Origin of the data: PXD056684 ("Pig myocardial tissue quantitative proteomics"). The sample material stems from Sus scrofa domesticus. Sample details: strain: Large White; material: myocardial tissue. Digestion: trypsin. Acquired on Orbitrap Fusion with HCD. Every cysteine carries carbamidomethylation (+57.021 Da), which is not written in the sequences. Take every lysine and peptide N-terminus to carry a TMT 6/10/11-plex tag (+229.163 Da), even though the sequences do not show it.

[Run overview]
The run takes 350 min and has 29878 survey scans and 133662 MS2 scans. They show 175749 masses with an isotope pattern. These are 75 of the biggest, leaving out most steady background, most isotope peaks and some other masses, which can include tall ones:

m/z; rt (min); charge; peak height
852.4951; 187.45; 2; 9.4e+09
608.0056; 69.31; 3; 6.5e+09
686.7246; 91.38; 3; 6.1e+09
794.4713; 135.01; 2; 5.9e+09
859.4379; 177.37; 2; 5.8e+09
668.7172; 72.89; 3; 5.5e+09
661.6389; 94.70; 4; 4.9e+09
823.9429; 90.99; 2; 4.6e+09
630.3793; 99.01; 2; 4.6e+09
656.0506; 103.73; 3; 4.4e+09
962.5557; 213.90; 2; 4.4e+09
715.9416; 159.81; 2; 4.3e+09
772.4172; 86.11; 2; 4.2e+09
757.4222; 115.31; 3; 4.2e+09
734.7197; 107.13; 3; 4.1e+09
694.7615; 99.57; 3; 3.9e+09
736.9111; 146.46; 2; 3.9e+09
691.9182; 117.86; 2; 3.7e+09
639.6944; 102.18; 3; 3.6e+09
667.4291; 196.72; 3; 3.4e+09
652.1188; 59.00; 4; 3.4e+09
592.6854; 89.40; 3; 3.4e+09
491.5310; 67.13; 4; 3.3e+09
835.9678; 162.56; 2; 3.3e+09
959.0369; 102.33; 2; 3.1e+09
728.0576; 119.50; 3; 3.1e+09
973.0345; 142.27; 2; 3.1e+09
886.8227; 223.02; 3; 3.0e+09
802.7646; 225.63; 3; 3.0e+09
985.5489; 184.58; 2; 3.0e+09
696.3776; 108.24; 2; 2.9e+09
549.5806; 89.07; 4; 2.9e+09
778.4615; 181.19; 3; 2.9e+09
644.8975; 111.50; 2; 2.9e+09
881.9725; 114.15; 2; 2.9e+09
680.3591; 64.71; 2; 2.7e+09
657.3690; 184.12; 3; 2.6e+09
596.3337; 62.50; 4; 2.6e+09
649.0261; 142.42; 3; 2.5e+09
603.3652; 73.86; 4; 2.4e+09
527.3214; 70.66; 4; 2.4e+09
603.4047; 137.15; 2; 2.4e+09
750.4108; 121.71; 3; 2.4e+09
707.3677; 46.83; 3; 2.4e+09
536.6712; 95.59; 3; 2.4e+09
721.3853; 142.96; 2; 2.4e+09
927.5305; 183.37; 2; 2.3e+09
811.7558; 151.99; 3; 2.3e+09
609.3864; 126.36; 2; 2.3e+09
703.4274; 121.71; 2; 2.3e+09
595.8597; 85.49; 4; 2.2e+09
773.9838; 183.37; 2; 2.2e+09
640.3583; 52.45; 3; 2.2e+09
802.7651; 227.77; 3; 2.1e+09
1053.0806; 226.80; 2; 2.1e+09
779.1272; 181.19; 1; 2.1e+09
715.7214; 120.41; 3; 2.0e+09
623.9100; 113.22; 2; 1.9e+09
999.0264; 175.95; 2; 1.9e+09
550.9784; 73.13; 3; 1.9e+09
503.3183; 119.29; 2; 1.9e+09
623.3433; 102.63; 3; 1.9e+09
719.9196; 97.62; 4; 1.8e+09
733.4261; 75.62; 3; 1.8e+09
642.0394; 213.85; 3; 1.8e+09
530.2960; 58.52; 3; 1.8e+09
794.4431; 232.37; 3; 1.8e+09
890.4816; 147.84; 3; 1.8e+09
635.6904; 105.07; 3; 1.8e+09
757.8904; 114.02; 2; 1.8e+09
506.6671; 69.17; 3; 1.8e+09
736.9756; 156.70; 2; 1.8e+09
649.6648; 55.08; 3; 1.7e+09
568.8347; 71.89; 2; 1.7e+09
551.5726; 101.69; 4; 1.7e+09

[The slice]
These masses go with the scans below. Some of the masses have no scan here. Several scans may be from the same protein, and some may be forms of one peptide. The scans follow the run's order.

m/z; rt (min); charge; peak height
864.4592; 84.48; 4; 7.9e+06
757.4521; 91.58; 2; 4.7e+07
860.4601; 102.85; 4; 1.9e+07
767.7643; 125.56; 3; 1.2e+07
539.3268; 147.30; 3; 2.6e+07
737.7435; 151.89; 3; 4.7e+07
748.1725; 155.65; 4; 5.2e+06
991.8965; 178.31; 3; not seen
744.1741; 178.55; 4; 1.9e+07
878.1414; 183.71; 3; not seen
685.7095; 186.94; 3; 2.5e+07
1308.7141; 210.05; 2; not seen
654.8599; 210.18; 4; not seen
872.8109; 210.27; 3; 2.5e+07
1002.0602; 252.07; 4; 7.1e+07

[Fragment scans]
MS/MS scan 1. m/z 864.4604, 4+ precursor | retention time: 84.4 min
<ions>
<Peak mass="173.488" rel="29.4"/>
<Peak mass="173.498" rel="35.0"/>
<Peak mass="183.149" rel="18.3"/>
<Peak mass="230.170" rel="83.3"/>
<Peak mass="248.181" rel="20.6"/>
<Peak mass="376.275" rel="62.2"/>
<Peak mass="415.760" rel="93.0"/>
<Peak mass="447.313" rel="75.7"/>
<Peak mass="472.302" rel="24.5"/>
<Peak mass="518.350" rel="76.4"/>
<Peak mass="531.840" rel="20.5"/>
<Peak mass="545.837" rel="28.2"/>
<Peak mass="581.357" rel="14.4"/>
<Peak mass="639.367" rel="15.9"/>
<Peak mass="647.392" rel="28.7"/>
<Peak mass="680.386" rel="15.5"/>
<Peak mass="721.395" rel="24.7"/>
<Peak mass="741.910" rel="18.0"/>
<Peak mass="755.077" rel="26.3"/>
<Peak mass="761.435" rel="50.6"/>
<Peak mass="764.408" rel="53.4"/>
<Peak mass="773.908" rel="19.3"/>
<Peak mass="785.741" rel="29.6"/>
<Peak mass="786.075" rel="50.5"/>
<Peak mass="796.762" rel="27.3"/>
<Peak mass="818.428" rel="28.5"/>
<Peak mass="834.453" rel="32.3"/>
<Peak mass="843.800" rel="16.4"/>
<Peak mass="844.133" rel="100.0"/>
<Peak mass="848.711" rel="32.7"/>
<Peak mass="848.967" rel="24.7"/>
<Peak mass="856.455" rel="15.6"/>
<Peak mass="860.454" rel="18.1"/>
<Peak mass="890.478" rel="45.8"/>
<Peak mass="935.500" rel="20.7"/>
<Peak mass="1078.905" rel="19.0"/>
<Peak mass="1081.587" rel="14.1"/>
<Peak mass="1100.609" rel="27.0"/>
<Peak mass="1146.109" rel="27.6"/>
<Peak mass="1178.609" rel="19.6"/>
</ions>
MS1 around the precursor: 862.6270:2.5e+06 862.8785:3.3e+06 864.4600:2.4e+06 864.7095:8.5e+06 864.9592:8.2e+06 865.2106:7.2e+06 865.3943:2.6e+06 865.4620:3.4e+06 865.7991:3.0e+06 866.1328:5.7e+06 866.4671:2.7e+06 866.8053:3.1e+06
Ion assignments: 230.170 -> intact tag | 376.275 -> y(1) | 415.760 -> b(3)^2 | 447.313 -> y(2) | 472.302 -> b(4)^2 | 518.350 -> y(3) | 545.837 -> b(5)^2 | 581.357 -> b(6)^2 | 647.392 -> y(4) | 761.435 -> y(5) | 785.741 -> b(14)^3 | 786.075 -> b(14)^3+i | 890.478 -> y(6) | 1100.609 -> y(8)
Possible peptides: {"QKDIFAM(ox)DDKSENEPIENEAAK": "99%"}
Protein: Succinate--CoA ligase [GDP-forming] subunit beta, mitochondrial (SUCLG2, P53590)

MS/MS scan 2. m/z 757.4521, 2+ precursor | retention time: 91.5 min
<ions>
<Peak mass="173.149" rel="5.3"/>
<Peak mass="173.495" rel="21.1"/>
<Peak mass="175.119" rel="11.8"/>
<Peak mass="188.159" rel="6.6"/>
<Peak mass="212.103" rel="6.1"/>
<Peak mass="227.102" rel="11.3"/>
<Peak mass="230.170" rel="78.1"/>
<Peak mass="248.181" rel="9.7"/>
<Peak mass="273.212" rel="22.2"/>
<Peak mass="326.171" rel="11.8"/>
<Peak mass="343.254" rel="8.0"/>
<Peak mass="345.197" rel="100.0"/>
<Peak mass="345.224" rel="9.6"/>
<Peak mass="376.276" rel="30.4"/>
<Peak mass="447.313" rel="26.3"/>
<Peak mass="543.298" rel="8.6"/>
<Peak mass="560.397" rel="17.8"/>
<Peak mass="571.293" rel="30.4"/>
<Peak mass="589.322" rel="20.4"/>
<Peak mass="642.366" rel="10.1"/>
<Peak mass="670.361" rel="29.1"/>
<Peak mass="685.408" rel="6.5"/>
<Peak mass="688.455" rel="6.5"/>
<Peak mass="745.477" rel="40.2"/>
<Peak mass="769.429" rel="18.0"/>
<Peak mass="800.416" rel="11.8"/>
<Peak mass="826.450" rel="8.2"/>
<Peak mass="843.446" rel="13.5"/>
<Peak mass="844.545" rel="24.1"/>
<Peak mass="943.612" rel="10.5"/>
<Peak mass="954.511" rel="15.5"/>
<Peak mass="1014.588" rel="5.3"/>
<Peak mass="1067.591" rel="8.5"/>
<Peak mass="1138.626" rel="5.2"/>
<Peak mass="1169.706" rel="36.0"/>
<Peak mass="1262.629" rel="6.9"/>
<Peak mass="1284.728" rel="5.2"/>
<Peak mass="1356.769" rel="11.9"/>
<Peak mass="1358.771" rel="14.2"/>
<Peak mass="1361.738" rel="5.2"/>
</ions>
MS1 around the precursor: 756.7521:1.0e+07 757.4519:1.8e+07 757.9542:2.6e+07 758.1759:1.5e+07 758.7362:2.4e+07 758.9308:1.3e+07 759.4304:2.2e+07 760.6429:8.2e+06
Ion assignments: 227.102 -> internal PE | 230.170 -> intact tag | 326.171 -> internal PEV | 345.197 -> b(1) | 376.276 -> y(1) | 447.313 -> y(2) | 543.298 -> a(3) | 560.397 -> y(3) | 571.293 -> b(3) | 642.366 -> a(4) | 670.361 -> b(4) | 688.455 -> y(4) | 745.477 -> y(5) | 769.429 -> b(5) | 826.450 -> b(6) | 844.545 -> y(6) | 943.612 -> y(7) | 954.511 -> b(7) | 1067.591 -> b(8) | 1138.626 -> b(9) | 1169.706 -> y(9)
Possible peptides: {"DPEVVGQLAK": "99%"}
Protein: Succinate--CoA ligase [GDP-forming] subunit beta, mitochondrial (SUCLG2, P53590)

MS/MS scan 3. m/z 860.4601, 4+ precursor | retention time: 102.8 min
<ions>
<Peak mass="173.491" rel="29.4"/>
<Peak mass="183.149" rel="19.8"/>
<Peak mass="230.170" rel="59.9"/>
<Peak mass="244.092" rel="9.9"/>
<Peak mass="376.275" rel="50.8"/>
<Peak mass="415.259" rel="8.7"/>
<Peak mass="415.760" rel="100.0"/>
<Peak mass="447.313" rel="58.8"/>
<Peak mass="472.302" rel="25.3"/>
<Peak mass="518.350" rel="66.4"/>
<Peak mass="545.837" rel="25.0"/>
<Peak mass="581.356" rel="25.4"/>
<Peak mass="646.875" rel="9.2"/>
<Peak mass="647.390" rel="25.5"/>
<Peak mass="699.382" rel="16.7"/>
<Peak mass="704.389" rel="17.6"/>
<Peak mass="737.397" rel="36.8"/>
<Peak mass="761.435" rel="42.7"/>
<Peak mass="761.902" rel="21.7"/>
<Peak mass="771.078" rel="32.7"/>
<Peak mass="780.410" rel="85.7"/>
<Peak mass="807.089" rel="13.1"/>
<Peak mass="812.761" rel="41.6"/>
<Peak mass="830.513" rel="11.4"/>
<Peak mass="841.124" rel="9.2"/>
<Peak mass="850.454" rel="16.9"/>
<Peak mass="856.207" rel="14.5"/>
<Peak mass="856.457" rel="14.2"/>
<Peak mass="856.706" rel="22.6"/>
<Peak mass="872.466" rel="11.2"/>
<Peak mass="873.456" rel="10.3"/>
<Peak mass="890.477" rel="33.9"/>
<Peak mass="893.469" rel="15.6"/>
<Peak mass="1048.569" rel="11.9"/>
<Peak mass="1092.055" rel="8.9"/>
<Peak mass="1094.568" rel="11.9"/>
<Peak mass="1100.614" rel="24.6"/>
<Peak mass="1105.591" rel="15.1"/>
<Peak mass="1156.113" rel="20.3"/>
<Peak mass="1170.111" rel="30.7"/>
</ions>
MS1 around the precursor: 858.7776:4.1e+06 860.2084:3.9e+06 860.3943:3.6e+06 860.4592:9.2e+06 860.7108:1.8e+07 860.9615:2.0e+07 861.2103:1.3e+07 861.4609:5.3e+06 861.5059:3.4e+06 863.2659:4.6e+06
Relative to scan 1, this peptide measures about 16.00 Da lighter. The peaks in common include scan 1's b(6)^2, y(1), y(2), y(3), y(4), y(5), y(6) and y(8). Moved by the same mass, divided by the ion's charge: that scan's b(14)^3 to 780.410.
Ion assignments: 230.170 -> intact tag | 244.092 -> internal EN | 376.275 -> y(1) | 415.760 -> b(3)^2 | 447.313 -> y(2) | 472.302 -> b(4)^2 | 518.350 -> y(3) | 545.837 -> b(5)^2 | 581.356 -> b(6)^2 | 646.875 -> b(7)^2 | 647.390 -> y(4) | 699.382 -> b(12)^3 | 704.389 -> b(8)^2 | 737.397 -> b(13)^3 | 761.435 -> y(5) | 761.902 -> b(9)^2 | 780.410 -> b(14)^3 | 812.761 -> b(15)^3 | 830.513 -> b(3) | 850.454 -> b(16)^3 | 856.207 -> p-NH3^4 | 856.457 -> p-NH3^4+i | 856.706 -> p-NH3^4+2i | 872.466 -> y(6)-H2O | 873.456 -> y(6)-NH3 | 890.477 -> y(6) | 893.469 -> b(17)^3 | 1048.569 -> b(12)^2 | 1100.614 -> y(8) | 1105.591 -> b(13)^2 | 1170.111 -> b(14)^2
Possible peptides: {"QKDIFAMDDKSENEPIENEAAK": "99%"}
Protein: Succinate--CoA ligase [GDP-forming] subunit beta, mitochondrial (SUCLG2, P53590)

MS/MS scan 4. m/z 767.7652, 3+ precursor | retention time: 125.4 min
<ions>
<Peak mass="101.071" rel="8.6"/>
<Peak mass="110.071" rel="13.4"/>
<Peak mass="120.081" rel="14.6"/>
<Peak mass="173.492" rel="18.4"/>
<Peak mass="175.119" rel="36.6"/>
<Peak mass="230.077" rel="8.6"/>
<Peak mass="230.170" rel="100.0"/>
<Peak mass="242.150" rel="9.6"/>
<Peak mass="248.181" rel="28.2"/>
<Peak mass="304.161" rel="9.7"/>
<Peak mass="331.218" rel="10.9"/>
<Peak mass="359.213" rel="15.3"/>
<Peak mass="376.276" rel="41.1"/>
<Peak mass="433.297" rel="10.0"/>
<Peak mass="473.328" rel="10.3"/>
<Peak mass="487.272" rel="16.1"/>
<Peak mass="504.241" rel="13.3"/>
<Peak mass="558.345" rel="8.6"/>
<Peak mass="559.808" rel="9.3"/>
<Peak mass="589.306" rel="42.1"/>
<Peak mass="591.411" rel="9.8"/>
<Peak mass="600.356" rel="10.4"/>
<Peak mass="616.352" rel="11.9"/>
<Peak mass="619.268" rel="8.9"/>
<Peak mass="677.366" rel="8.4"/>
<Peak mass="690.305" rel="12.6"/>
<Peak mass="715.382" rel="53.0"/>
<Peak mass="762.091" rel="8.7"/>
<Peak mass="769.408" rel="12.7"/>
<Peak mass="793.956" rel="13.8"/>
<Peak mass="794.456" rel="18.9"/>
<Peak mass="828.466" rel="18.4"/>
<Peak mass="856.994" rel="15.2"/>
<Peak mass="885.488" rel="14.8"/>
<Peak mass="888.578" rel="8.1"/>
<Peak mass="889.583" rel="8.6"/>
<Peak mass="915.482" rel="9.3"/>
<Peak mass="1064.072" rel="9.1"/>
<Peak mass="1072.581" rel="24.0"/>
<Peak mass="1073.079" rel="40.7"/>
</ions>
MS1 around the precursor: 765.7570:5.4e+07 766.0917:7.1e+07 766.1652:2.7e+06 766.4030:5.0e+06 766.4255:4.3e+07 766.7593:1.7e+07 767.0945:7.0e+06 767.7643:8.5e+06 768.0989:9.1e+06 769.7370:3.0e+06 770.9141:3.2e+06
Ion assignments: 101.071 -> imm. Q | 175.119 -> y(1) | 230.170 -> intact tag | 331.218 -> a(1) | 359.213 -> b(1) | 487.272 -> b(2) | 589.306 -> y(5) | 600.356 -> b(3) | 616.352 -> y(9)^2 | 715.382 -> b(4) | 762.091 -> p-NH3^3 | 793.956 -> y(12)^2 | 794.456 -> y(12)^2+i | 828.466 -> b(5) | 856.994 -> b(11)^2
Possible peptides: {"EQIDIIEGIKDSQAQR": "99%"}
Protein: Succinate--CoA ligase [GDP-forming] subunit beta, mitochondrial (SUCLG2, P53590)

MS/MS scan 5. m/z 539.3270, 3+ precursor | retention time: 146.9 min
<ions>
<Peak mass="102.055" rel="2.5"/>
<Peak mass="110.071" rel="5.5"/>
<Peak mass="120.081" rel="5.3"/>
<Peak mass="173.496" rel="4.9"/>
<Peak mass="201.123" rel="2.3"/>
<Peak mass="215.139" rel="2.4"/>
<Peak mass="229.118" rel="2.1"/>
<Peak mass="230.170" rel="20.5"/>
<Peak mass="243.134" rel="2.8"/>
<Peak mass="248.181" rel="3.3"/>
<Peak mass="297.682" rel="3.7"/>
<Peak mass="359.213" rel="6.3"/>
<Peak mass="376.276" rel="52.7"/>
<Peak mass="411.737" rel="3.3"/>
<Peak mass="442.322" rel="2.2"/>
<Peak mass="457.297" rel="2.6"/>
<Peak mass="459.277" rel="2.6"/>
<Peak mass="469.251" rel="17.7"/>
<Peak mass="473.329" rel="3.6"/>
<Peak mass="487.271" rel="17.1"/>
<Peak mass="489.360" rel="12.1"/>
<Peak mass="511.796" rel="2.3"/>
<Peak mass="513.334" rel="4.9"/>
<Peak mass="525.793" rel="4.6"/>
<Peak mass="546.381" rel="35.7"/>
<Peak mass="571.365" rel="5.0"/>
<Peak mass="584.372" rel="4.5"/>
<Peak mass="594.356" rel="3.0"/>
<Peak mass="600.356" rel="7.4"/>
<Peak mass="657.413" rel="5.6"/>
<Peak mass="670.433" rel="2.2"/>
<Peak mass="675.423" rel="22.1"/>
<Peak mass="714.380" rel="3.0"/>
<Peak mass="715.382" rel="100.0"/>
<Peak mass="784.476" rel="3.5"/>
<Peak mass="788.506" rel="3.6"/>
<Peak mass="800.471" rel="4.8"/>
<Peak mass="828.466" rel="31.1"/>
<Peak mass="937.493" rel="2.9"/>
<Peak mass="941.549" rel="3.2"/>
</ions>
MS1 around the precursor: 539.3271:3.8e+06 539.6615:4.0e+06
Relative to scan 4, the neutral mass is about 685.31 Da lighter. Shared peaks include that scan's b(1), b(2), b(3), b(4) and b(5).
Ion assignments: 102.055 -> imm. E | 201.123 -> internal ID-CO | 215.139 -> internal IE-CO | 229.118 -> internal ID | 230.170 -> intact tag | 243.134 -> internal IE | 359.213 -> b(1) | 376.276 -> y(1) | 459.277 -> a(2) | 487.271 -> b(2) | 489.360 -> y(2) | 546.381 -> y(3) | 600.356 -> b(3) | 657.413 -> y(4)-H2O | 675.423 -> y(4) | 715.382 -> b(4) | 788.506 -> y(5) | 800.471 -> a(5) | 828.466 -> b(5) | 941.549 -> b(6)
Possible peptides: {"EQIDIIEGIK": "99%"}
Protein: Succinate--CoA ligase [GDP-forming] subunit beta, mitochondrial (SUCLG2, P53590)
Likely also present: AVGHLDDLPGALSALSDLHAHK, 5+, precursor 539.90. Ions: 457.297 -> b(3) | 513.334 -> y(2) | 584.372 -> y(3) | 594.356 -> b(4) | 937.493 -> b(7)

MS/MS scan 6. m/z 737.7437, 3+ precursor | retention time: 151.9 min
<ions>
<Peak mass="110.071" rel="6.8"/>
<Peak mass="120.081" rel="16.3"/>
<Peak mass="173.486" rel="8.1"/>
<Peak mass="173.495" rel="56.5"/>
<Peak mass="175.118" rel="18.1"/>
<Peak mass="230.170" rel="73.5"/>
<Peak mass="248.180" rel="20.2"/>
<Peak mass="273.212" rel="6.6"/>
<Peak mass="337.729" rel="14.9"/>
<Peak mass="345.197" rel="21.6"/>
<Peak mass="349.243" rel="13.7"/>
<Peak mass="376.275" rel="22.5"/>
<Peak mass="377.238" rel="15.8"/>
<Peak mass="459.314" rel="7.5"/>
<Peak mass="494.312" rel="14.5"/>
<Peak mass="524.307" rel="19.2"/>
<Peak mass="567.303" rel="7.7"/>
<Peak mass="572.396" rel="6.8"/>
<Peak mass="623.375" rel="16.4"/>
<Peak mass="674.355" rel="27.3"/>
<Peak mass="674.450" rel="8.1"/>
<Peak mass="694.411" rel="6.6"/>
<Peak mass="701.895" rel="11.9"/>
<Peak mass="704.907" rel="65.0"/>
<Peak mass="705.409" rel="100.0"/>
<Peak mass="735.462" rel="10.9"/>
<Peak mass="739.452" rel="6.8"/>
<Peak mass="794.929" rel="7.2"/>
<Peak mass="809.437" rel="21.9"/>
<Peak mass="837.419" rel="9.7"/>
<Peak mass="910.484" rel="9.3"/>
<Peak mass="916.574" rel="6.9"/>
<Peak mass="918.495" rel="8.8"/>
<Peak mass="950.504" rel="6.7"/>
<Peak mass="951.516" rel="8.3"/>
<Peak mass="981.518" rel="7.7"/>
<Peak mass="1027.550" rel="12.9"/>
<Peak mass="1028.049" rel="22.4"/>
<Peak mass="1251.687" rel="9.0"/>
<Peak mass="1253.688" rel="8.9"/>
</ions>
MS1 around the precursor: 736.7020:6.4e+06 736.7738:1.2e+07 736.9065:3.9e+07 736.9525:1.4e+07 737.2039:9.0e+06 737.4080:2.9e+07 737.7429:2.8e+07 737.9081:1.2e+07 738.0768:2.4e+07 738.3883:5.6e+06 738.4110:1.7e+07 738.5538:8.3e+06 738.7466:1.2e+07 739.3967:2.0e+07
Ion assignments: 120.081 -> imm. F | 175.118 -> y(1) | 230.170 -> intact tag | 337.729 -> y(4)^2 | 349.243 -> a(1) | 377.238 -> b(1) | 494.312 -> y(7)^2 | 524.307 -> b(2) | 623.375 -> b(3) | 674.450 -> y(4) | 694.411 -> b(4) | 701.895 -> y(11)^2 | 794.929 -> y(13)^2 | 809.437 -> b(5) | 910.484 -> b(6) | 916.574 -> y(6) | 981.518 -> b(7)
Possible peptides: {"FFVADTANEALEAAKR": "99%"}
Protein: Succinate--CoA ligase [GDP-forming] subunit beta, mitochondrial (SUCLG2, P53590)

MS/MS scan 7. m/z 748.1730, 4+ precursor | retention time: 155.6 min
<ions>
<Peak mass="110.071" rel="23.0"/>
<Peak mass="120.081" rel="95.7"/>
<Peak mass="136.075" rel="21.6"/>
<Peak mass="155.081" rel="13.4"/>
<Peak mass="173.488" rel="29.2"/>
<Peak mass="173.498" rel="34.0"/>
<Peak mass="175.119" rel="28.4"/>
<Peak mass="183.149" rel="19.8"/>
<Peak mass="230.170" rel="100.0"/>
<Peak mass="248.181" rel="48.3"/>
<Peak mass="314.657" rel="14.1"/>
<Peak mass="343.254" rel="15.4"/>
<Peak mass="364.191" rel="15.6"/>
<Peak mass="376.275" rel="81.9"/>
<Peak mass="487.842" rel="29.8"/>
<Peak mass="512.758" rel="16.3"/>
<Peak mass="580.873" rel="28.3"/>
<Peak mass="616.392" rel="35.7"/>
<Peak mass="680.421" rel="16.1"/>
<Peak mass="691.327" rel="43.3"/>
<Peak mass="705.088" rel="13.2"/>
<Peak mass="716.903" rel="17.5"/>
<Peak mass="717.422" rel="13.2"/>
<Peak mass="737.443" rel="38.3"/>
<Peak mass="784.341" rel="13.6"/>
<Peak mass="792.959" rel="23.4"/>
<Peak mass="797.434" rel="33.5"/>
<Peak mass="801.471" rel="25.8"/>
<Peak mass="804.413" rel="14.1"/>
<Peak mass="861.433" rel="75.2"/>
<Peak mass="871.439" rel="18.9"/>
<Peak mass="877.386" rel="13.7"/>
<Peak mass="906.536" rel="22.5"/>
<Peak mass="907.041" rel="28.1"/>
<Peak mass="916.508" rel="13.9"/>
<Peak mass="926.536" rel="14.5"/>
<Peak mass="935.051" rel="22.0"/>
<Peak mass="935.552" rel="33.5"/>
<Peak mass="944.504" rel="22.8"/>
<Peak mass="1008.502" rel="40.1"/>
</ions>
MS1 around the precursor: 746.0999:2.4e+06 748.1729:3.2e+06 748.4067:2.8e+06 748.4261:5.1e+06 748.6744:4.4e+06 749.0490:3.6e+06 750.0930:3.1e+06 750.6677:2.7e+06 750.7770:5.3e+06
Ion assignments: 120.081 -> imm. F | 155.081 -> internal GP | 230.170 -> intact tag | 376.275 -> y(1) | 487.842 -> y(4)^2 | 580.873 -> y(6)^2 | 616.392 -> y(7)^2 | 680.421 -> y(8)^2 | 691.327 -> b(4) | 737.443 -> y(9)^2 | 792.959 -> y(10)-NH3^2 | 797.434 -> b(6)-CH4SO | 801.471 -> y(10)^2 | 804.413 -> b(5) | 861.433 -> b(6) | 906.536 -> y(12)^2 | 907.041 -> y(12)^2+i | 926.536 -> y(13)-NH3^2 | 935.051 -> y(13)^2 | 935.552 -> y(13)^2+i | 944.504 -> b(7)-CH4SO | 1008.502 -> b(7)
Possible peptides: {"M(ox)AENLGFLGPLQNQAADQIKK": "99%"}
Protein: Succinate--CoA ligase [GDP-forming] subunit beta, mitochondrial (SUCLG2, P53590)

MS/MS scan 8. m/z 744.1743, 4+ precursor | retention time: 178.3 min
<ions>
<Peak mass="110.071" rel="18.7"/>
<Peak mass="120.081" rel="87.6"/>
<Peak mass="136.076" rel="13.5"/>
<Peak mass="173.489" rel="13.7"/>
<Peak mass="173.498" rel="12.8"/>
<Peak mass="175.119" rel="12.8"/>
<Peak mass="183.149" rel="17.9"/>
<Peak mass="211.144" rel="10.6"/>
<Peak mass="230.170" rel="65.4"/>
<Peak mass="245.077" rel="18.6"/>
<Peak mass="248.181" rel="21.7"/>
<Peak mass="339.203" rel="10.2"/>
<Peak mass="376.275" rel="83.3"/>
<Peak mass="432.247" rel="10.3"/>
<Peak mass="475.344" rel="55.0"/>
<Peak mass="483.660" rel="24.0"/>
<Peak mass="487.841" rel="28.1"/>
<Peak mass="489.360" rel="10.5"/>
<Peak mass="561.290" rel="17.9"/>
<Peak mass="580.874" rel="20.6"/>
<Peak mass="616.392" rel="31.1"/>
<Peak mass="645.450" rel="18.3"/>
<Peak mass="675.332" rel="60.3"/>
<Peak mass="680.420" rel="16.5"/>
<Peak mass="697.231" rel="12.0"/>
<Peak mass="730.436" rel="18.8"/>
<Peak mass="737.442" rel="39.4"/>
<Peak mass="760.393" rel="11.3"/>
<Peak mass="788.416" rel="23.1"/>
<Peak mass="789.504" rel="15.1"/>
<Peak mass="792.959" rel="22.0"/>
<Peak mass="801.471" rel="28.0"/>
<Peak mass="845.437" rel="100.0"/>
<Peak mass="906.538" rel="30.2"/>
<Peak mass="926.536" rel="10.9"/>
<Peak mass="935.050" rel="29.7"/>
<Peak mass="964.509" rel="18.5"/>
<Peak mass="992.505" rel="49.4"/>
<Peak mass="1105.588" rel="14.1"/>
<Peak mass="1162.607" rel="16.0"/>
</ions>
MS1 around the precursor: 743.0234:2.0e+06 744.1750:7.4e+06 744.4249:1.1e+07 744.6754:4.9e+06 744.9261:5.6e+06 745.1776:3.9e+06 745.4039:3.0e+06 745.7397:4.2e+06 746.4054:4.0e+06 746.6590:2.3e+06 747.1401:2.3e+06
Against scan 7, the neutral mass is about 15.99 Da lighter. Shared peaks include scan 7's y(4)^2, y(6)^2, y(7)^2, y(8)^2, y(9)^2, y(10)^2, y(12)^2 and y(13)^2. Shifted by that mass: scan 7's b(4) to 675.332, b(5) to 788.416, b(6) to 845.437, b(7) to 992.505.
Ion assignments: 120.081 -> imm. F | 183.149 -> internal PL-CO | 211.144 -> internal PL | 230.170 -> intact tag | 339.203 -> internal PLQ | 376.275 -> y(1) | 432.247 -> b(2) | 487.841 -> y(4)^2 | 561.290 -> b(3) | 580.874 -> y(6)^2 | 616.392 -> y(7)^2 | 675.332 -> b(4) | 680.420 -> y(8)^2 | 737.442 -> y(9)^2 | 788.416 -> b(5) | 792.959 -> y(10)-NH3^2 | 801.471 -> y(10)^2 | 845.437 -> b(6) | 906.538 -> y(12)^2 | 926.536 -> y(13)-NH3^2 | 935.050 -> y(13)^2 | 964.509 -> a(7) | 992.505 -> b(7) | 1105.588 -> b(8) | 1162.607 -> b(9)
Possible peptides: {"MAENLGFLGPLQNQAADQIKK": "98%"}
Protein: Succinate--CoA ligase [GDP-forming] subunit beta, mitochondrial (SUCLG2, P53590)

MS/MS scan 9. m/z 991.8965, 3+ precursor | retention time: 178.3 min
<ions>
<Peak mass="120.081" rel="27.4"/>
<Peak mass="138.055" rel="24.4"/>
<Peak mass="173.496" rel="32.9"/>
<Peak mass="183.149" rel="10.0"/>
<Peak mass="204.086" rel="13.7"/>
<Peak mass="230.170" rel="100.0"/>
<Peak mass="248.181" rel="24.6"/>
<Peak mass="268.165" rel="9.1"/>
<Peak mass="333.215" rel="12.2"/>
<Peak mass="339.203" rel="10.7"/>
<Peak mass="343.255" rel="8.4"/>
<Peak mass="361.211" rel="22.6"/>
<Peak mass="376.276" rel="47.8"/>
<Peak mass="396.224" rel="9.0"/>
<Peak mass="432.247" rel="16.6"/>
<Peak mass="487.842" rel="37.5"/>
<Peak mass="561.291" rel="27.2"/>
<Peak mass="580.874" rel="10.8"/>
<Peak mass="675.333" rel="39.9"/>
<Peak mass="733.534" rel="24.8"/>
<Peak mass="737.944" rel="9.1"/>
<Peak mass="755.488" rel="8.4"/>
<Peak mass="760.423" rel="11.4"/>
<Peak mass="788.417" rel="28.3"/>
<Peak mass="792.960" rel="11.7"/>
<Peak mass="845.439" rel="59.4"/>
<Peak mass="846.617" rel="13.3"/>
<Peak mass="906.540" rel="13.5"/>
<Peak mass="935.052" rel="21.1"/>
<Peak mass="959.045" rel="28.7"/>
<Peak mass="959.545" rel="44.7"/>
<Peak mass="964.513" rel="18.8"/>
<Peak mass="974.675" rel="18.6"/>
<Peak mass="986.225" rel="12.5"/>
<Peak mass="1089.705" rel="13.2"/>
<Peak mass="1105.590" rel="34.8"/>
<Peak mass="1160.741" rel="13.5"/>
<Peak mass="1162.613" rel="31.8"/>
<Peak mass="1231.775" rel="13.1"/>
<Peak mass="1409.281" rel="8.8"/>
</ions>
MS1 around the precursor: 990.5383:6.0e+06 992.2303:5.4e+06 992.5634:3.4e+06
Same neutral mass as scan 8, in a different charge state and at about the same time. The peaks in common include that scan's b(6), b(8), b(9), y(1), y(4)^2, y(6)^2, y(12)^2 and y(13)^2.
Ion assignments: 120.081 -> imm. F | 230.170 -> intact tag | 268.165 -> internal LGP | 333.215 -> a(1) | 339.203 -> internal PLQ | 361.211 -> b(1) | 376.276 -> y(1) | 396.224 -> internal GPLQ | 432.247 -> b(2) | 487.842 -> y(4)^2 | 561.291 -> b(3) | 580.874 -> y(6)^2 | 675.333 -> b(4) | 733.534 -> y(2) | 760.423 -> a(5) | 788.417 -> b(5) | 792.960 -> y(10)-NH3^2 | 845.439 -> b(6) | 846.617 -> y(3) | 906.540 -> y(12)^2 | 935.052 -> y(13)^2 | 974.675 -> y(4) | 986.225 -> p-NH3^3 | 1089.705 -> y(5) | 1105.590 -> b(8) | 1160.741 -> y(6) | 1162.613 -> b(9) | 1231.775 -> y(7)
Possible peptides: {"MAENLGFLGPLQNQAADQIKK": "99%"}
Protein: Succinate--CoA ligase [GDP-forming] subunit beta, mitochondrial (SUCLG2, P53590)

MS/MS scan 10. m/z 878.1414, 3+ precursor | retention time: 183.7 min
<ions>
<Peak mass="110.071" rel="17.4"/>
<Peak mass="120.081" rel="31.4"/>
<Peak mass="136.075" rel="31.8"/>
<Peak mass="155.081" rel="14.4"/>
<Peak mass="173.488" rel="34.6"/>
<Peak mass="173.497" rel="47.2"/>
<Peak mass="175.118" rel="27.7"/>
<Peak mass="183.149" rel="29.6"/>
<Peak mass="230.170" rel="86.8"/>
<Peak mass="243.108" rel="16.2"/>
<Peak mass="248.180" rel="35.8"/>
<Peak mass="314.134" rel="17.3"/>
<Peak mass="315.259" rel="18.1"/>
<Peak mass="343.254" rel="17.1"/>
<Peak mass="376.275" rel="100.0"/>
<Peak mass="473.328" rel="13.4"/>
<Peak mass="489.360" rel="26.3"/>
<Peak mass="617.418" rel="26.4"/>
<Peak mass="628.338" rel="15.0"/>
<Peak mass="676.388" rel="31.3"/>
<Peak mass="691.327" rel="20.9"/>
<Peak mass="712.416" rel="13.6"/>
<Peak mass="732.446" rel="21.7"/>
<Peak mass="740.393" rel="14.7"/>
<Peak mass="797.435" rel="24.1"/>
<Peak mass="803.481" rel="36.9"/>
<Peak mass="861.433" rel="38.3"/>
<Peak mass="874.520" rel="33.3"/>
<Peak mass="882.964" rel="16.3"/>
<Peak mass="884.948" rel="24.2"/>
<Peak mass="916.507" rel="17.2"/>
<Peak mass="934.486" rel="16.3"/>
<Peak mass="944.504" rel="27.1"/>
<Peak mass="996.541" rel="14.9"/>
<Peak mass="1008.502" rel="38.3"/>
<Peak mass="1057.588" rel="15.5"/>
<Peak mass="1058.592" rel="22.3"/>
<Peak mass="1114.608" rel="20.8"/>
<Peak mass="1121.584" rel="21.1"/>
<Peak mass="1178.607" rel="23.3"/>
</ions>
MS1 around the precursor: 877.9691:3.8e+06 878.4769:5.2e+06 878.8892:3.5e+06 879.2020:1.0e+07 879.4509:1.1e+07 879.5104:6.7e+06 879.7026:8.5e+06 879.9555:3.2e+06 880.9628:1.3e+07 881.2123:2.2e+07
Compared with scan 7, this peptide measures about 357.26 Da lighter. Recurring here: that scan's b(4), b(6), b(7) and y(1).
Ion assignments: 120.081 -> imm. F | 230.170 -> intact tag | 376.275 -> y(1) | 489.360 -> y(2) | 617.418 -> y(3) | 691.327 -> b(4) | 732.446 -> y(4) | 797.435 -> b(6)-CH4SO | 803.481 -> y(5) | 861.433 -> b(6) | 874.520 -> y(6) | 944.504 -> b(7)-CH4SO | 1008.502 -> b(7) | 1057.588 -> b(8)-CH4SO | 1114.608 -> b(9)-CH4SO | 1121.584 -> b(8) | 1178.607 -> b(9)
Possible peptides: {"M(ox)AENLGFLGPLQNQAADQIK": "99%"}
Protein: Succinate--CoA ligase [GDP-forming] subunit beta, mitochondrial (SUCLG2, P53590)

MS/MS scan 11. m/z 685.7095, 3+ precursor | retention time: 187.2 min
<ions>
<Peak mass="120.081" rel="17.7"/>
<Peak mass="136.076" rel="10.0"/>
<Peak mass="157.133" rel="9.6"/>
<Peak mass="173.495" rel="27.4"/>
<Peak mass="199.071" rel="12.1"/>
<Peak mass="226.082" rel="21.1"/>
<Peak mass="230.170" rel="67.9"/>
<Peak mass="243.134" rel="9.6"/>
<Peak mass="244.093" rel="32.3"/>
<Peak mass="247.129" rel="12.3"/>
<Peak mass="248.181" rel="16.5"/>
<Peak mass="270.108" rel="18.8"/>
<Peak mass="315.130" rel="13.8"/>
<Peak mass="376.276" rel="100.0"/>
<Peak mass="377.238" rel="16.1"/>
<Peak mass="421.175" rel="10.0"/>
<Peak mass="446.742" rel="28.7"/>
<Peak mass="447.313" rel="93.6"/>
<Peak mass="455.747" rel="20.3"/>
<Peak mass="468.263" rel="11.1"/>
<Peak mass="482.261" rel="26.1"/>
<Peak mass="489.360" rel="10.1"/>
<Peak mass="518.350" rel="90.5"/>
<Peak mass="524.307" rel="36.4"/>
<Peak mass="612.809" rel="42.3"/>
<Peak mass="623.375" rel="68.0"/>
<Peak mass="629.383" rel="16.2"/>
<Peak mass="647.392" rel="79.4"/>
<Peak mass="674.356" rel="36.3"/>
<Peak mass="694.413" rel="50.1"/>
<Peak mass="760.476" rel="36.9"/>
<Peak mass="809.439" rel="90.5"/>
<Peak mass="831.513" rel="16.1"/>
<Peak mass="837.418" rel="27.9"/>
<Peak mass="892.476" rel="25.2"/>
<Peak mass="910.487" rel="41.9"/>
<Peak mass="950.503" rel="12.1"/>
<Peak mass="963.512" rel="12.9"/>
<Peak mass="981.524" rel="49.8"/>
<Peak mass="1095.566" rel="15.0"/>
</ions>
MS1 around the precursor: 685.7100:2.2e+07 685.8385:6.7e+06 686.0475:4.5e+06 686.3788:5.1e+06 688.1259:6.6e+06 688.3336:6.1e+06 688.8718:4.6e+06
Compared with scan 6, this peptide measures about 156.10 Da lighter. Shared peaks include scan 6's b(1), b(2), b(3), b(4), b(5), b(6) and b(7). Moved by the same mass: scan 6's y(4) to 518.350 (y(3) here), y(6) to 760.476 (y(5) here).
Ion assignments: 120.081 -> imm. F | 226.082 -> internal NE-H2O | 230.170 -> intact tag | 243.134 -> internal LE | 244.093 -> internal NE | 315.130 -> internal ANE | 376.276 -> y(1) | 377.238 -> b(1) | 447.313 -> y(2) | 518.350 -> y(3) | 524.307 -> b(2) | 623.375 -> b(3) | 629.383 -> y(4)-H2O | 647.392 -> y(4) | 694.413 -> b(4) | 760.476 -> y(5) | 809.439 -> b(5) | 831.513 -> y(6) | 892.476 -> b(6)-H2O | 910.487 -> b(6) | 963.512 -> b(7)-H2O | 981.524 -> b(7) | 1095.566 -> b(8)
Possible peptides: {"FFVADTANEALEAAK": "99%"}
Protein: Succinate--CoA ligase [GDP-forming] subunit beta, mitochondrial (SUCLG2, P53590)

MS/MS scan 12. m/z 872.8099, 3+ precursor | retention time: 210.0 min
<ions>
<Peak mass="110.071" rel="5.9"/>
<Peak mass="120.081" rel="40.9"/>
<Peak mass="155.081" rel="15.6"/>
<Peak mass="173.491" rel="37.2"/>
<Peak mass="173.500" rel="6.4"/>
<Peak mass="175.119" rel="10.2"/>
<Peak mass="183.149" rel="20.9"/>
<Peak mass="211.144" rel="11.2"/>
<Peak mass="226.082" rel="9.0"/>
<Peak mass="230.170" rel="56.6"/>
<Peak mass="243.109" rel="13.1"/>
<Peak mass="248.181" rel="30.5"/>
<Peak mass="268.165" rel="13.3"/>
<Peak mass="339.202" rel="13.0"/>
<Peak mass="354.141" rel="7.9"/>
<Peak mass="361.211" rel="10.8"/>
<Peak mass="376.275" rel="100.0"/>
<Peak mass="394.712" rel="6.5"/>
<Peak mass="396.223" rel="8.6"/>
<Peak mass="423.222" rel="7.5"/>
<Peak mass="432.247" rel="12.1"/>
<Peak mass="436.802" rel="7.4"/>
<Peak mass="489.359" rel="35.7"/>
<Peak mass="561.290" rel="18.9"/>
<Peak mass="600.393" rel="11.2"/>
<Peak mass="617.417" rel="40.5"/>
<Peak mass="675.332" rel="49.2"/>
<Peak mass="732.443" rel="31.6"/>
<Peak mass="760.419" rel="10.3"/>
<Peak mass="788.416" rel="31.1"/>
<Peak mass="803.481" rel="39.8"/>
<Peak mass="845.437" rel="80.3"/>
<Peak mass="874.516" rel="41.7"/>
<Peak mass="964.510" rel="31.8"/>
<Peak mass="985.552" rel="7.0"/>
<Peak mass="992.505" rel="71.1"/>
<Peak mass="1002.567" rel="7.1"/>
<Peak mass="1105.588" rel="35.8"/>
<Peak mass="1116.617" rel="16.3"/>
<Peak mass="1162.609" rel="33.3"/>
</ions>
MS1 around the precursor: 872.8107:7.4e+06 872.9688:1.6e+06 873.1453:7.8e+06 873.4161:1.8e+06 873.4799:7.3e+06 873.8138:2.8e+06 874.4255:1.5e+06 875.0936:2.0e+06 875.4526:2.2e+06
Compared with scan 10, this peptide measures about 15.99 Da lighter. The peaks in common include scan 10's y(1), y(2), y(3), y(4), y(5) and y(6). Moved by the same mass: scan 10's b(4) to 675.332, b(6) to 845.437, b(7) to 992.505, b(8) to 1105.588, b(9) to 1162.609.
Ion assignments: 120.081 -> imm. F | 155.081 -> internal GP | 183.149 -> internal PL-CO | 211.144 -> internal PL | 230.170 -> intact tag | 243.109 -> internal QN | 268.165 -> internal LGP | 339.202 -> internal PLQ | 361.211 -> b(1) | 376.275 -> y(1) | 396.223 -> internal GPLQ | 432.247 -> b(2) | 489.359 -> y(2) | 561.290 -> b(3) | 600.393 -> y(3)-NH3 | 617.417 -> y(3) | 675.332 -> b(4) | 732.443 -> y(4) | 760.419 -> a(5) | 788.416 -> b(5) | 803.481 -> y(5) | 845.437 -> b(6) | 874.516 -> y(6) | 964.510 -> a(7) | 985.552 -> y(7)-NH3 | 992.505 -> b(7) | 1002.567 -> y(7) | 1105.588 -> b(8) | 1116.617 -> y(8) | 1162.609 -> b(9)
Possible peptides: {"MAENLGFLGPLQNQAADQIK": "99%"}
Protein: Succinate--CoA ligase [GDP-forming] subunit beta, mitochondrial (SUCLG2, P53590)

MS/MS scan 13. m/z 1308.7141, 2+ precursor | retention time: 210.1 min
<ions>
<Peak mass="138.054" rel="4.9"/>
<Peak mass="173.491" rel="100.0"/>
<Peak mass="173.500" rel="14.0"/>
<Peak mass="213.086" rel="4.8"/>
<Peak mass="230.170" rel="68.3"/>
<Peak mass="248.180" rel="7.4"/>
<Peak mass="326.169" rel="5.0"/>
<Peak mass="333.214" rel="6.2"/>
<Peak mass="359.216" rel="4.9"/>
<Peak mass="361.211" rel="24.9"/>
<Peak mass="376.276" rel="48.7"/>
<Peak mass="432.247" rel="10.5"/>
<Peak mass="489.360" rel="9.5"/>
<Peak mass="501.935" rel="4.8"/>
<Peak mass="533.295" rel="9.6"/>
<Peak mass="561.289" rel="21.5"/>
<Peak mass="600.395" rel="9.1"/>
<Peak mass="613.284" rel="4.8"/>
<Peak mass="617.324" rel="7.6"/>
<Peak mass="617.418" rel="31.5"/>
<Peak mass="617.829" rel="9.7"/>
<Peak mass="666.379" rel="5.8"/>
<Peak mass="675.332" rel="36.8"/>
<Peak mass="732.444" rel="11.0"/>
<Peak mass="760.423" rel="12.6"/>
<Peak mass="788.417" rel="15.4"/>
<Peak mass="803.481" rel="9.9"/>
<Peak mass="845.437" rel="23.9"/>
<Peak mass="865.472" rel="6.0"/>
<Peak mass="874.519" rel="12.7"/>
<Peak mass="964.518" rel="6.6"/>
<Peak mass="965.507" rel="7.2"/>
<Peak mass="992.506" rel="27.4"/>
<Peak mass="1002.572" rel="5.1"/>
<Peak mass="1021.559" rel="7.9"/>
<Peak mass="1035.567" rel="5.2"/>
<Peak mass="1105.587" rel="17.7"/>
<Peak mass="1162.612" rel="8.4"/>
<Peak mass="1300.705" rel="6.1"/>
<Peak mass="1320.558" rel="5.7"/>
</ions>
The same neutral mass as scan 12, at another charge and at about the same time. Recurring here: that scan's b(9), y(1), y(2), y(3), y(4), y(5), y(6) and y(7).
Ion assignments: 230.170 -> intact tag | 333.214 -> a(1) | 361.211 -> b(1) | 376.276 -> y(1) | 432.247 -> b(2) | 489.360 -> y(2) | 533.295 -> a(3) | 561.289 -> b(3) | 600.395 -> y(3)-NH3 | 617.418 -> y(3) | 675.332 -> b(4) | 732.444 -> y(4) | 760.423 -> a(5) | 788.417 -> b(5) | 803.481 -> y(5) | 845.437 -> b(6) | 874.519 -> y(6) | 964.518 -> a(7) | 992.506 -> b(7) | 1002.572 -> y(7) | 1105.587 -> b(8) | 1162.612 -> b(9)
Possible peptides: {"MAENLGFLGPLQNQAADQIK": "99%"}
Protein: Succinate--CoA ligase [GDP-forming] subunit beta, mitochondrial (SUCLG2, P53590)

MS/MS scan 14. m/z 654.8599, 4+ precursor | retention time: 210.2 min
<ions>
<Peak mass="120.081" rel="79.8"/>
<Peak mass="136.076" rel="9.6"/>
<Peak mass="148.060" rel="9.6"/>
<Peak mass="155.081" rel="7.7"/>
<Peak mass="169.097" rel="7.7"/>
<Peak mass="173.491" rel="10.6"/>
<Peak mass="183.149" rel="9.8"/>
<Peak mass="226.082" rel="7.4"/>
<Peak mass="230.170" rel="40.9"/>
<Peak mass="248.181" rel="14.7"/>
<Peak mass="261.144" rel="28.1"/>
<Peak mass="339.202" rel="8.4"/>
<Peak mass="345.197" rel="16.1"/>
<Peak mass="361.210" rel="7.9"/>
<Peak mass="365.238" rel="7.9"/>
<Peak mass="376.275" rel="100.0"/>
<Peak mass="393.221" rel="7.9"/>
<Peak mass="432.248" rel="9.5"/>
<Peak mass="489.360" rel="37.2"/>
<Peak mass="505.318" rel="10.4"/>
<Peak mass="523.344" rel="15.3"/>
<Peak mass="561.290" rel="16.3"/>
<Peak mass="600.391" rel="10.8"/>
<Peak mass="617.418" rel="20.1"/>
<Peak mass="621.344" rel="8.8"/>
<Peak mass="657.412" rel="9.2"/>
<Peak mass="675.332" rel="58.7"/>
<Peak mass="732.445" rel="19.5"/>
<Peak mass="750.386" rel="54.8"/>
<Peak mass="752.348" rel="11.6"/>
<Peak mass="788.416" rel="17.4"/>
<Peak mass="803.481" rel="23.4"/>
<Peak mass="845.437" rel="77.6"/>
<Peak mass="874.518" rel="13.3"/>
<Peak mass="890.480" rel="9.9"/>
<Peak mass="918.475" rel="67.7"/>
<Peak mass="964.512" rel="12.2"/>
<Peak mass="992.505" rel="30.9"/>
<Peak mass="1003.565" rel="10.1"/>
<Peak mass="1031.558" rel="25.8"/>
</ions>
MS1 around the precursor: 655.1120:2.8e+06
The same neutral mass as scan 12, at another charge and at about the same time. The peaks in common include scan 12's b(6), b(7), y(1), y(2), y(3), y(4), y(5) and y(6).
Ion assignments: 120.081 -> imm. F | 155.081 -> internal GP | 230.170 -> intact tag | 339.202 -> internal PLQ | 361.210 -> b(1) | 376.275 -> y(1) | 432.248 -> b(2) | 489.360 -> y(2) | 561.290 -> b(3) | 600.391 -> y(3)-NH3 | 617.418 -> y(3) | 675.332 -> b(4) | 732.445 -> y(4) | 788.416 -> b(5) | 803.481 -> y(5) | 845.437 -> b(6) | 874.518 -> y(6) | 964.512 -> a(7) | 992.505 -> b(7)
Possible peptides: {"MAENLGFLGPLQNQAADQIK": "99%"}
Protein: Succinate--CoA ligase [GDP-forming] subunit beta, mitochondrial (SUCLG2, P53590)

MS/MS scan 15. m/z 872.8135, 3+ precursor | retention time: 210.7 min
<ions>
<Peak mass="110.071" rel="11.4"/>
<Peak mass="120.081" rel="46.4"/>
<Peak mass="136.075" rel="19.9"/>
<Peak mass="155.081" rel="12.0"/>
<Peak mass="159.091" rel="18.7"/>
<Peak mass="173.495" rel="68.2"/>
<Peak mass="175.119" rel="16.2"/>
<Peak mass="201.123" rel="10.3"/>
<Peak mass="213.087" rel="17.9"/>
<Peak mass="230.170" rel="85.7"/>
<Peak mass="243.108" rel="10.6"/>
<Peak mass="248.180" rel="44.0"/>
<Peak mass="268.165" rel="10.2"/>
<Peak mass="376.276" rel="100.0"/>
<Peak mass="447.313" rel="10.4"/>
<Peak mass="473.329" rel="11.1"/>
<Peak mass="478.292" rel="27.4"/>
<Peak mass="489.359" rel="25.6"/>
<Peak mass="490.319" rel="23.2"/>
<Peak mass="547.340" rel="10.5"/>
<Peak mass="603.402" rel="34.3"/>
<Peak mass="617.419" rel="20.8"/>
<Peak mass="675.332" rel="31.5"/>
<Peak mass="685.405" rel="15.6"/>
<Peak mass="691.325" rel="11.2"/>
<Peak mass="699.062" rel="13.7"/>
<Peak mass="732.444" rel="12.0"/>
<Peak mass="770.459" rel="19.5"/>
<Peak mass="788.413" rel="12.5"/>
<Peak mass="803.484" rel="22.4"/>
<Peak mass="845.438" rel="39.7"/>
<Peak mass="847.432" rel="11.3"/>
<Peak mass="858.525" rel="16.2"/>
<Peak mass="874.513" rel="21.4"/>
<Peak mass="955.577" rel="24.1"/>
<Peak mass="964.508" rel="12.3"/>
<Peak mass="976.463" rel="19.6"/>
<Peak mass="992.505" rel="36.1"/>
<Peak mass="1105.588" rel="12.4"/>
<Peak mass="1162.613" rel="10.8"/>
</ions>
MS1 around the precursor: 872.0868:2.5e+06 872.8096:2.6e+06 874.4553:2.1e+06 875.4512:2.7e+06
The same neutral mass as scan 13, at another charge. The peaks in common include scan 13's b(8), b(9), y(1), y(2), y(3), y(4), y(5) and y(6).
Ion assignments: 120.081 -> imm. F | 155.081 -> internal GP | 230.170 -> intact tag | 243.108 -> internal QN | 268.165 -> internal LGP | 376.276 -> y(1) | 489.359 -> y(2) | 617.419 -> y(3) | 675.332 -> b(4) | 732.444 -> y(4) | 788.413 -> b(5) | 803.484 -> y(5) | 845.438 -> b(6) | 874.513 -> y(6) | 964.508 -> a(7) | 992.505 -> b(7) | 1105.588 -> b(8) | 1162.613 -> b(9)
Possible peptides: {"MAENLGFLGPLQNQAADQIK": "99%"}
Protein: Succinate--CoA ligase [GDP-forming] subunit beta, mitochondrial (SUCLG2, P53590)

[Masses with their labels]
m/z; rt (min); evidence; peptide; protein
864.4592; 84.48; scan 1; QKDIFAM(ox)DDKSENEPIENEAAK; SUCLG2
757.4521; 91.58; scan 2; DPEVVGQLAK; SUCLG2
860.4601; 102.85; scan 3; QKDIFAMDDKSENEPIENEAAK; SUCLG2
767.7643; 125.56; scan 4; EQIDIIEGIKDSQAQR; SUCLG2
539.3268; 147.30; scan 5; EQIDIIEGIK; SUCLG2
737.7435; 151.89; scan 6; FFVADTANEALEAAKR; SUCLG2
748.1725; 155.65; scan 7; M(ox)AENLGFLGPLQNQAADQIKK; SUCLG2
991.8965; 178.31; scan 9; MAENLGFLGPLQNQAADQIKK; SUCLG2
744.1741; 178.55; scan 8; MAENLGFLGPLQNQAADQIKK; SUCLG2
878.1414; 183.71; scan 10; M(ox)AENLGFLGPLQNQAADQIK; SUCLG2
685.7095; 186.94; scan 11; FFVADTANEALEAAK; SUCLG2
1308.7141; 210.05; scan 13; MAENLGFLGPLQNQAADQIK; SUCLG2
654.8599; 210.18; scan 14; MAENLGFLGPLQNQAADQIK; SUCLG2
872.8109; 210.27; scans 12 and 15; MAENLGFLGPLQNQAADQIK; SUCLG2
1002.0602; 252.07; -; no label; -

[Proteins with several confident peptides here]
- Scans 1, 2, 3, 4, 5, 6, 7, 8, 9, 10, 11, 12, 13, 14 and 15: 8 peptides of Succinate--CoA ligase [GDP-forming] subunit beta, mitochondrial (SUCLG2, P53590). These scans cover residues 60-75, 110-119, 192-228 and 271-292 of its 433 residues.